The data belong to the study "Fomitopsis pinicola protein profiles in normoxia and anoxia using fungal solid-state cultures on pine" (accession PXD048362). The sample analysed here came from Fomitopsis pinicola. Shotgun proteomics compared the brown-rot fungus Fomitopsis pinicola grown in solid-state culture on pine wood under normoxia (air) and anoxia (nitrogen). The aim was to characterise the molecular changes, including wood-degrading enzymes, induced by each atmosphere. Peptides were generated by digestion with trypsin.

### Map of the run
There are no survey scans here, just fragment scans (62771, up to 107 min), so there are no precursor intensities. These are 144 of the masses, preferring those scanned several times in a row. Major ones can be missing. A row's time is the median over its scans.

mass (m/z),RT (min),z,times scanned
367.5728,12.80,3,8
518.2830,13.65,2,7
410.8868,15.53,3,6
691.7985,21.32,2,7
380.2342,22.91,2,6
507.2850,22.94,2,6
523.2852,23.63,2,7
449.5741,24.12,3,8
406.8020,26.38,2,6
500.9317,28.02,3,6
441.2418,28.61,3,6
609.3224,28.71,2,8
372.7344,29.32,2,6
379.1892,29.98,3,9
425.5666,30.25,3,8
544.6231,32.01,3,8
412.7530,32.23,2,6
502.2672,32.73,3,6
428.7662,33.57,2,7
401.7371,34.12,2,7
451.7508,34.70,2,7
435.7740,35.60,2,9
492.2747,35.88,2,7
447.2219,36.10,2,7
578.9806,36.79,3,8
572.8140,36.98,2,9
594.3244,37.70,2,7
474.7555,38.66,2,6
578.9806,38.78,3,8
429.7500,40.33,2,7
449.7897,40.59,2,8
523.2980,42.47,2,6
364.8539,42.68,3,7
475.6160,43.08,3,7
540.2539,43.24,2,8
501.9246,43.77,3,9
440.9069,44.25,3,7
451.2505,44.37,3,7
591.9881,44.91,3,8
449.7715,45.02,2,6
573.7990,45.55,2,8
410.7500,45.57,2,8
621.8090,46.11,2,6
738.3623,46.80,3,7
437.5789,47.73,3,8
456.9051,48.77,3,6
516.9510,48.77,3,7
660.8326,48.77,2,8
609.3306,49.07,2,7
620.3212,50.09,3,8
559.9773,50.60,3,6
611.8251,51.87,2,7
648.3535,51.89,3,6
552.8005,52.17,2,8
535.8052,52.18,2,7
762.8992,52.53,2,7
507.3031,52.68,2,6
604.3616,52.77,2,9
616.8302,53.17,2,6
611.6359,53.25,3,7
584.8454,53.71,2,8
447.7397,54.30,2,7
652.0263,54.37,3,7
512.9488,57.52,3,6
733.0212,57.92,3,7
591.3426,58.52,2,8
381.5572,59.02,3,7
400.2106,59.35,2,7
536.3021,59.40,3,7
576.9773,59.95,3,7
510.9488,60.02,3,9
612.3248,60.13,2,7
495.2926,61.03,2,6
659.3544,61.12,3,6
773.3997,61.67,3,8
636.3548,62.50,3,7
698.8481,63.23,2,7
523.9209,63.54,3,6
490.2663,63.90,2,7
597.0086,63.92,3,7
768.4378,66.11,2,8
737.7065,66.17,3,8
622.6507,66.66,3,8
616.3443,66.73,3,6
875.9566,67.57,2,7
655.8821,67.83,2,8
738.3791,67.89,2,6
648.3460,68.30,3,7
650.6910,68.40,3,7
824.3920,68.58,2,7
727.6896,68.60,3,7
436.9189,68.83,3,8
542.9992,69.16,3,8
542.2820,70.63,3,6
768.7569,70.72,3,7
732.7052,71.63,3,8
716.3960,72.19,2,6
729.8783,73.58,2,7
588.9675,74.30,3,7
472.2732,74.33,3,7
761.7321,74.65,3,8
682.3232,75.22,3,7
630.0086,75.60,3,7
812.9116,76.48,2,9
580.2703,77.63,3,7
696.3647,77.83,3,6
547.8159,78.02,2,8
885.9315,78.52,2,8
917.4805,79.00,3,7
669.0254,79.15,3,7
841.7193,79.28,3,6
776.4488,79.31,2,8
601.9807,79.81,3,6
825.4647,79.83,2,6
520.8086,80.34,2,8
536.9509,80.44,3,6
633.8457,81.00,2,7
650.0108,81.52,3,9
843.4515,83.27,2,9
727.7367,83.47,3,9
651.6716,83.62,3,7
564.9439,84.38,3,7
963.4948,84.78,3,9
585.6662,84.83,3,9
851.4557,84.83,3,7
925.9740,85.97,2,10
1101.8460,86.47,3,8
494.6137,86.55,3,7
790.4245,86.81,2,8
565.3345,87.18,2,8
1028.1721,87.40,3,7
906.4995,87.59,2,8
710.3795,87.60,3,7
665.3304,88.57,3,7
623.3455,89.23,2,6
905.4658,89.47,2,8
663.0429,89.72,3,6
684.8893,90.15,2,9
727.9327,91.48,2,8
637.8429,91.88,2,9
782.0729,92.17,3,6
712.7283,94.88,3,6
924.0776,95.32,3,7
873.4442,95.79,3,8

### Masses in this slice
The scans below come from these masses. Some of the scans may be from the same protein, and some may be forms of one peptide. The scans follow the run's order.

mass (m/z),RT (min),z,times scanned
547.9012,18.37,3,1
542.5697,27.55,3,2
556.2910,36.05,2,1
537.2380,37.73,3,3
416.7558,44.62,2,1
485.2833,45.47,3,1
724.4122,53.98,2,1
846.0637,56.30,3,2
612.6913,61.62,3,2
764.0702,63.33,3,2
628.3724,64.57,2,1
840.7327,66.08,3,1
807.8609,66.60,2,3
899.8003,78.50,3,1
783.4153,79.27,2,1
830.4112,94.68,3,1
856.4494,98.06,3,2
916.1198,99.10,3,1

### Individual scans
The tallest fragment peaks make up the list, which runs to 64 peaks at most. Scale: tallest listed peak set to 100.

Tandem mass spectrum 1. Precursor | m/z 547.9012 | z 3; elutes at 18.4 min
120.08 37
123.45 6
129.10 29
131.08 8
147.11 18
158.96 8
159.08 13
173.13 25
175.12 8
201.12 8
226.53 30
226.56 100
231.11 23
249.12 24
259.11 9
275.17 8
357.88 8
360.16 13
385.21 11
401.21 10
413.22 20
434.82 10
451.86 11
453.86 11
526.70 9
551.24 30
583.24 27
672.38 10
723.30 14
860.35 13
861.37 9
Annotated peaks: y1 +K 147.11, y2 +Q 275.17, y6 723.30, y7 +H 860.35, y10++ +SAM(+15.99) 583.24, y1-H2O 129.10, y10-CH4SO++ 551.24, b2-H2O 259.11, b3-H2O 360.16, a2 249.12, imm F 120.08
Candidates:
1) EFTVSAM(+15.99)HGDM(+15.99)EQK (prob. 0.90)

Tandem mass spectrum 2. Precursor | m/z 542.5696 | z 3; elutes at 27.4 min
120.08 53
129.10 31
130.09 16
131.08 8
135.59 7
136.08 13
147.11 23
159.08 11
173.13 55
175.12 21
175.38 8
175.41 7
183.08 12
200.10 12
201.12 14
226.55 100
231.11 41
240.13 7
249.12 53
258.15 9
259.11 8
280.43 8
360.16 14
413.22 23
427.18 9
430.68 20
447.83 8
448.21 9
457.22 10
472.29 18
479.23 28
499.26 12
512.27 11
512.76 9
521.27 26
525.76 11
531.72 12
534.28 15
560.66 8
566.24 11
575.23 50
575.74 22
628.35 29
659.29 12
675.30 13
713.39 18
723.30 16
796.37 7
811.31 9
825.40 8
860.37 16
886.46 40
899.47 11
Compared with scan 1, this peptide measures about 15.99 Da lighter. The peaks in common include that scan's y1, y6 and y7. Shifted by that mass, divided by the ion's charge: scan 1's y10++ to 575.23.
Annotated peaks: y1 +K 147.11, y6 723.30, y7 +H 860.37, y7++ 430.68, y9++ +AM 531.72, y10++ +S 575.23, y12++ +TV 675.30, y1-H2O 129.10, y1-NH3 130.09, y2-NH3 258.15, y7-CH4SO 796.37, y10-H2O++ 566.24, b2-H2O 259.11, b3-H2O 360.16, a2 249.12, SAMH internal 427.18, imm F 120.08
Candidates:
1) EFTVSAMHGDM(+15.99)EQK (prob. 0.90)

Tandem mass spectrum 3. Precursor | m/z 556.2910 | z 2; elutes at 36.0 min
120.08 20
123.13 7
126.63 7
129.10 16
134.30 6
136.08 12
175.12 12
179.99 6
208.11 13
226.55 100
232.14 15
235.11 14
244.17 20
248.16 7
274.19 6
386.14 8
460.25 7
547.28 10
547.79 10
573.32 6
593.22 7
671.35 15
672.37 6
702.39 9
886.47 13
Annotated peaks: y1 +R 175.12, y2 +G 232.14, y4 +LD 460.25, y8 886.47, b2-H2O 208.11, precursor-H2O++ 547.28, precursor-H2O++ isotope 547.79
Candidates:
1) QPSPELLDGR (prob. 0.99)

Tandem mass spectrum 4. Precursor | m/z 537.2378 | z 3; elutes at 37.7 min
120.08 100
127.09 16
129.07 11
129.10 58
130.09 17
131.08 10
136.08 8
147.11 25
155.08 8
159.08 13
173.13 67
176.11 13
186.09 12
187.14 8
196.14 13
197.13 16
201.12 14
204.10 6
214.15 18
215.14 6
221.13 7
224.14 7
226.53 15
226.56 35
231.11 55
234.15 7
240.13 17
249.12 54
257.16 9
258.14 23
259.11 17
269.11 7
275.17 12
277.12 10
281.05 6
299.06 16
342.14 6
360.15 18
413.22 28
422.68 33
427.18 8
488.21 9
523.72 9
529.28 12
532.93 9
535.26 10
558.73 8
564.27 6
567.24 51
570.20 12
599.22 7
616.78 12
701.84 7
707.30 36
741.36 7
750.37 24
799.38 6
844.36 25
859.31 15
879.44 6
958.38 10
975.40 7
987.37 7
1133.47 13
Against scan 2, this peptide measures about 16.00 Da lighter. Recurring here: scan 2's y1. Shifted by that mass, divided by the ion's charge: scan 2's y6 to 707.30, y7 to 844.36, y7++ to 422.68, y9++ to 523.72, y10++ to 567.24.
Annotated peaks: y1 +K 147.11, y2 +Q 275.17, y4 +ME 535.26, y6 +GD 707.30, y7 +H 844.36, y7++ 422.68, y8 +M 975.40, y8++ 488.21, y9++ +A 523.72, y10 +S 1133.47, y10++ 567.24, y11++ +V 616.78, b2 +EF 277.12, b5 +TVS 564.27, y1-H2O 129.10, y1-NH3 130.09, y2-H2O 257.16, y2-NH3 258.14, y8-NH3 958.38, y10-NH3++ 558.73, b2-H2O 259.11, b3-H2O 360.15, a2 249.12, SA-CO internal 131.08, SA internal 159.08, TV-CO internal 173.13, TV internal 201.12, MH internal 269.11, SAMH internal 427.18, imm F 120.08
Candidates:
1) EFTVSAMHGDMEQK (prob. 0.99)

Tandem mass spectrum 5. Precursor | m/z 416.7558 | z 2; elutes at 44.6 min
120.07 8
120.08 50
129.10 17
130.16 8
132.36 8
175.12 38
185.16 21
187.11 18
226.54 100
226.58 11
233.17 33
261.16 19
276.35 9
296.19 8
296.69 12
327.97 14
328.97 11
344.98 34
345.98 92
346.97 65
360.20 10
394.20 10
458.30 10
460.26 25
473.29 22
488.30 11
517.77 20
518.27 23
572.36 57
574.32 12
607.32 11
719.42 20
Annotated peaks: y1 +R 175.12, y3 +QG 360.20, y4 +L 473.29, y5 +V 572.36, y6 +F 719.42, b2 +IF 261.16, a2 233.17, imm F 120.08
Candidates:
1) IFVLQGR (prob. 0.85)

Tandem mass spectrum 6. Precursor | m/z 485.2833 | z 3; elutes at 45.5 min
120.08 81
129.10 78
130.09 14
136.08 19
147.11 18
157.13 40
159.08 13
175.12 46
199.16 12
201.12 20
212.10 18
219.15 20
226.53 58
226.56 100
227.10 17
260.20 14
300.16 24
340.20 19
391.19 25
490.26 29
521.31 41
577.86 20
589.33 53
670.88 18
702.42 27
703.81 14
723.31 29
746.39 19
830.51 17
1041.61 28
Annotated peaks: y1 +R 175.12, y3 +SE 391.19, y4 +V 490.26, y5 +V 589.33, y6 +L 702.42, y7 +K 830.51, y9 +PN 1041.61, y9++ 521.31, y12++ +ADL 670.88, b3 +IAD 300.16, a2 157.13, PNK internal 340.20
Candidates:
1) IADLPNKLVVSER (prob. 0.99)

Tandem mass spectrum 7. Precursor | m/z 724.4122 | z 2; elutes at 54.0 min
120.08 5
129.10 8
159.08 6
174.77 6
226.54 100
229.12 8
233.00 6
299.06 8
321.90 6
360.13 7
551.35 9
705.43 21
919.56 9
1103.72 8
Annotated peaks: y5 551.35, y7 +PG 705.43, y9 +LT 919.56, y1-H2O 129.10
Candidates:
1) AAVESALTPGPPLPK (prob. 0.60)

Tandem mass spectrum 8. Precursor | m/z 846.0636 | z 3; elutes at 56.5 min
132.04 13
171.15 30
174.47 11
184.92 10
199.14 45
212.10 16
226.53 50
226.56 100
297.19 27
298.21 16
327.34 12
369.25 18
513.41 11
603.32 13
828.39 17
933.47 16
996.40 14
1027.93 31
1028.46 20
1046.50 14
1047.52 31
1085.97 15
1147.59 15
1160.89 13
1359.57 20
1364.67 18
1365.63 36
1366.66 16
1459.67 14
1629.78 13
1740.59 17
Annotated peaks: y6 603.32, y9 +AC(+57.02)V 933.47, y12 +EC(+57.02)H 1359.57, y18++ 1027.93, b2 +VV 199.14, b3 +V 298.21, b4 +A 369.25, a2 171.15
Candidates:
1) VVVALGDYM(+15.99)NVEC(+57.02)HAC(+57.02)VGGTNVR (prob. 0.90)

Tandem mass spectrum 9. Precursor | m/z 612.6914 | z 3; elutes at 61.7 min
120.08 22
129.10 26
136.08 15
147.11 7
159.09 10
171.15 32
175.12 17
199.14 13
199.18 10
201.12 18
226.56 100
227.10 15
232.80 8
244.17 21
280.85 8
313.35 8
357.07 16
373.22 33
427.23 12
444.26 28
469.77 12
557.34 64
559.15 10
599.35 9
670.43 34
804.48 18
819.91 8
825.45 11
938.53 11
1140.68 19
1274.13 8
Annotated peaks: y1 +R 175.12, y3 +PT 373.22, y4 +A 444.26, y5 +L 557.34, y6 +I 670.43, y11 1140.68, y15++ 804.48, y4-NH3 427.23, a2 201.12
Candidates:
1) IDPEIKGTQALILAPTR (prob. 0.90)

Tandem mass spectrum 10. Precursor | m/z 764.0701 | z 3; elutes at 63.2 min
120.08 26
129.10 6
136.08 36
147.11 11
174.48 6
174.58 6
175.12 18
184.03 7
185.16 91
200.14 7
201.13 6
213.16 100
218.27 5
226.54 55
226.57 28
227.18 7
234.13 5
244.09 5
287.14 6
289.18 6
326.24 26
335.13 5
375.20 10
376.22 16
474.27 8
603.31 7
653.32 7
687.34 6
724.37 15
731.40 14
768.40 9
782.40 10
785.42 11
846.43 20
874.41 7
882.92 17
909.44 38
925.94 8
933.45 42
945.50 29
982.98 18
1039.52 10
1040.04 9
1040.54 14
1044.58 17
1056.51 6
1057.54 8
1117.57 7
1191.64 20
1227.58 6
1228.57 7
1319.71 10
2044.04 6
Annotated peaks: y1 +R 175.12, y3 +AE 375.20, y4 +V 474.27, y5 +E 603.31, y6 +K 731.40, y7 +D 846.43, y8 +V 945.50, y9 +V 1044.58, y10 +F 1191.64, y11 +Q 1319.71, y15++ 882.92, y16++ +T 933.45, y17++ +V 982.98, y18++ +L 1039.52, b2 +VL 213.16, b3 +L 326.24, y2-NH3 287.14, y15-NH3++ 874.41, a2 185.16, VT internal 201.13, LL internal 227.18, NE internal 244.09, imm F 120.08
Candidates:
1) VLLVTSDNEQFVVDKEVAER (prob. 0.99)
Probable co-eluting peptide: IVNTASAAGIYGNFGQANYSAAK (3+, m/z 763.38): y1 147.11, y4 376.22, y7 724.37, y9 909.44, y10 1056.51, y12 1227.58

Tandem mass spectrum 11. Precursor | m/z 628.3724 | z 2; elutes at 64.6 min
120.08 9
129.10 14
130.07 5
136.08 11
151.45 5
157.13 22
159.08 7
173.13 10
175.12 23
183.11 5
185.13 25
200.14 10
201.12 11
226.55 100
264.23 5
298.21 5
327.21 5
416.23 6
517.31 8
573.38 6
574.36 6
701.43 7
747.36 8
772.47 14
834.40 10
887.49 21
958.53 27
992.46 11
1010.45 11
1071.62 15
Annotated peaks: y1 +R 175.12, y5 573.38, y6 +Q 701.43, y7 +A 772.47, y8 +D 887.49, y9 +A 958.53, y10 +L 1071.62, b2 +LA 185.13, b3 +L 298.21, a2 157.13
Candidates:
1) LALADAQTLAIR (prob. 0.99)

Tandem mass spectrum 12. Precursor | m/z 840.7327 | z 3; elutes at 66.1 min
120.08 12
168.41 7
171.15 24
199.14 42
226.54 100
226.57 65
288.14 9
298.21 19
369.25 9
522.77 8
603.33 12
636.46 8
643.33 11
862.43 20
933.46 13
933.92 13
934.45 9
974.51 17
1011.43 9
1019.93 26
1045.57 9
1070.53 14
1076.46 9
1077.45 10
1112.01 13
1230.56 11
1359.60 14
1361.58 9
Relative to scan 8, this peptide measures about 15.99 Da lighter. Shared peaks include scan 8's b2, b3, b4, y6, y9 and y12. Moved by the same mass, divided by the ion's charge: that scan's y18++ to 1019.93.
Annotated peaks: y6 603.33, y8 +C(+57.02)V 862.43, y9 +A 933.46, y10 +H 1070.53, y11 +C(+57.02) 1230.56, y12 +E 1359.60, y16++ 933.92, y18++ +GD 1019.93, y19++ +L 1076.46, y20++ +A 1112.01, b2 +VV 199.14, b3 +V 298.21, b4 +A 369.25, y18-NH3++ 1011.43, a2 171.15
Candidates:
1) VVVALGDYMNVEC(+57.02)HAC(+57.02)VGGTNVR (prob. 0.99)

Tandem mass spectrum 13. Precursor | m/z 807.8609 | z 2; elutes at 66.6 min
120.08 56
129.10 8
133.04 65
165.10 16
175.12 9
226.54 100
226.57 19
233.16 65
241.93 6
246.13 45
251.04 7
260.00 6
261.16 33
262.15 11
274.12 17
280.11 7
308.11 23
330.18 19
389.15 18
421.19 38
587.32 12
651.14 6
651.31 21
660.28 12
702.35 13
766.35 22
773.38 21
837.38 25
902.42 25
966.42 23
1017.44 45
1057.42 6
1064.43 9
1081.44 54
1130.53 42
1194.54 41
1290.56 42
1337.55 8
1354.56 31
Annotated peaks: y1 +R 175.12, y2 +S 262.15, y5 +EM(+15.99)L 651.31, y6 +D 766.35, y7 +A 837.38, y8 +E 966.42, y9 +D 1081.44, y10 +L 1194.54, y11 +C(+57.02) 1354.56, b2 +IF 261.16, b3 +C(+57.02) 421.19, y6-CH4SO 702.35, y7-CH4SO 773.38, y8-CH4SO 902.42, y9-CH4SO 1017.44, y9-NH3 1064.43, y10-CH4SO 1130.53, y11-CH4SO 1290.56, y11-NH3 1337.55, a2 233.16, C(+57.02)L-CO internal 246.13, C(+57.02)L internal 274.12, FC(+57.02)-CO internal 280.11, FC(+57.02) internal 308.11, C(+57.02)LD internal 389.15, imm F 120.08, imm C(cam) 133.04
Candidates:
1) IFC(+57.02)LDEADEM(+15.99)LSR (prob. 0.99)

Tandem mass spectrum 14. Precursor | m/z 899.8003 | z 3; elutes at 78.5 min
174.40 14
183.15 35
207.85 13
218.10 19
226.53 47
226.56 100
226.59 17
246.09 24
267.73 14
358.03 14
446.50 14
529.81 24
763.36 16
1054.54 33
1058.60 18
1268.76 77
Annotated peaks: y10 1058.60, y10++ 529.81, y12 +PL 1268.76, b2 +NM 246.09, a2 218.10
Candidates:
1) NMLEDVGESDQPIPLPNVSSSVLKK at M+1 (prob. 0.60)

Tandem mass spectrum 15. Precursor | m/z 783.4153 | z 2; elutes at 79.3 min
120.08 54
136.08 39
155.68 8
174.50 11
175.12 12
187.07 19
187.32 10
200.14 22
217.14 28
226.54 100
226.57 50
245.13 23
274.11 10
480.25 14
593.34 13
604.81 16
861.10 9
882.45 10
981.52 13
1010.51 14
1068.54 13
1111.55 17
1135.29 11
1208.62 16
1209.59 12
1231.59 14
Annotated peaks: no assignments
Candidates: unassigned

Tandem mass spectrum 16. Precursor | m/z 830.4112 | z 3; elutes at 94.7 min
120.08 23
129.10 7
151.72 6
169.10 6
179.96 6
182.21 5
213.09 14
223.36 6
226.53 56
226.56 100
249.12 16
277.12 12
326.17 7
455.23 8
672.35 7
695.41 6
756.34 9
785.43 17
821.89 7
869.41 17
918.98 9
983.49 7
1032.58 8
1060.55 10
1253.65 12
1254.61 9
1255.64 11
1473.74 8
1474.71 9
Annotated peaks: y6 756.34, y7 +I 869.41, y11 1253.65, y13 +GY 1473.74, b2 +EF 277.12, a2 249.12, PDL internal 326.17, imm F 120.08
Candidates:
1) EFLTEPDLAGYSALIIDEAHER (prob. 0.60)

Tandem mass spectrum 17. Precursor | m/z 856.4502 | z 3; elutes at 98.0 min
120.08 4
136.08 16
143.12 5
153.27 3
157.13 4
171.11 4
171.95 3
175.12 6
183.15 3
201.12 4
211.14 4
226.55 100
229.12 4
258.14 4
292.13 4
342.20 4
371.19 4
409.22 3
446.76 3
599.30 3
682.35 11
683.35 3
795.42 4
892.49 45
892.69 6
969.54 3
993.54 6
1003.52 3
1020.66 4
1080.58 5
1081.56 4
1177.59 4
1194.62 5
Annotated peaks: no assignments
Candidates: no reliable match

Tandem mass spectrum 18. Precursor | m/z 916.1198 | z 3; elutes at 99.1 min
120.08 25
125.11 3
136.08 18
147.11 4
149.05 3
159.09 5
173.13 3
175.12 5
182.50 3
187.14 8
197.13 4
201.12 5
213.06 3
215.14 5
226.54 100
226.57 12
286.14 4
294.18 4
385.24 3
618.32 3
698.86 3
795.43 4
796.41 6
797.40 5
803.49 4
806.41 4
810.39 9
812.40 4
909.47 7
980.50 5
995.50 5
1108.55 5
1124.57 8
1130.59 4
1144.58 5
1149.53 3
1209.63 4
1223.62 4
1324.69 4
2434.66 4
Annotated peaks: y1 +R 175.12, y6 810.39, y7 +V 909.47, y8 +A 980.50, y9 +Q 1108.55, y10 +T 1209.63, a2 201.12, imm F 120.08, imm Y 136.08
Candidates:
1) LDTLC(+57.02)DLYETVTITQAVIFC(+57.02)NTR (prob. 0.85)

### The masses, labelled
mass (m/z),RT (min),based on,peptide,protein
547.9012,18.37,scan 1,EFTVSAM(+15.99)HGDM(+15.99)EQK,ATP-dependent RNA helicase eIF4A (A0A165RZL3)
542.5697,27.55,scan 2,EFTVSAMHGDM(+15.99)EQK,ATP-dependent RNA helicase eIF4A (A0A165RZL3)
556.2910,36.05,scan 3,QPSPELLDGR,Acetyl-CoA synthetase-like protein (S8FVW0)
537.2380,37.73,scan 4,EFTVSAMHGDMEQK,ATP-dependent RNA helicase eIF4A (A0A165RZL3)
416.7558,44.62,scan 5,IFVLQGR,Acetyl-CoA synthetase-like protein (S8FVW0)
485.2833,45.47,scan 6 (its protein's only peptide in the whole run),IADLPNKLVVSER,Branched-chain-amino-acid aminotransferase (S8ELH6) (rests on one peptide)
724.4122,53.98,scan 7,AAVESALTPGPPLPK (uncertain),"pH-response regulator protein palC (S8EMP8), if the peptide is right"
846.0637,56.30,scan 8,VVVALGDYM(+15.99)NVEC(+57.02)HAC(+57.02)VGGTNVR,ATP-dependent RNA helicase eIF4A (A0A165RZL3)
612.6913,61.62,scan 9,IDPEIKGTQALILAPTR,ATP-dependent RNA helicase eIF4A (A0A165RZL3)
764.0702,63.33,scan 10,VLLVTSDNEQFVVDKEVAER,E3 ubiquitin ligase complex SCF subunit (A0A165RY72)
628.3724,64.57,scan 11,LALADAQTLAIR,pH-response regulator protein palC (S8EMP8)
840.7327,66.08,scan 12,VVVALGDYMNVEC(+57.02)HAC(+57.02)VGGTNVR,ATP-dependent RNA helicase eIF4A (A0A165RZL3)
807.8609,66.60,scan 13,IFC(+57.02)LDEADEM(+15.99)LSR,ATP-dependent RNA helicase eIF4A (A0A165RZL3)
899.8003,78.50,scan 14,NMLEDVGESDQPIPLPNVSSSVLKK at M+1 (uncertain),"E3 ubiquitin ligase complex SCF subunit (A0A165RY72), if the peptide is right"
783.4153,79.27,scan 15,unlabelled,-
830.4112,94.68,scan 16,EFLTEPDLAGYSALIIDEAHER (uncertain),"Helicase ATP-binding domain-containing protein (A0A165TRC8), if the peptide is right"
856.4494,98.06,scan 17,unlabelled,-
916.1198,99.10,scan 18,LDTLC(+57.02)DLYETVTITQAVIFC(+57.02)NTR,ATP-dependent RNA helicase eIF4A (A0A165RZL3)

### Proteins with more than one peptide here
- Scans 1, 2, 4, 8, 9, 12, 13 and 18: 5 peptides of ATP-dependent RNA helicase eIF4A (DAEQUDRAFT_707245, A0A165RZL3, Daedalea quercina). These scans cover residues 86-102, 111-133, 169-181, 251-273 and 287-300 of its 397 residues.
- Scans 3 and 5: 2 peptides of Acetyl-CoA synthetase-like protein (FOMPIDRAFT_1034414, S8FVW0, Fomitopsis schrenkii). These scans cover residues 150-156 and 355-364 of its 567 residues.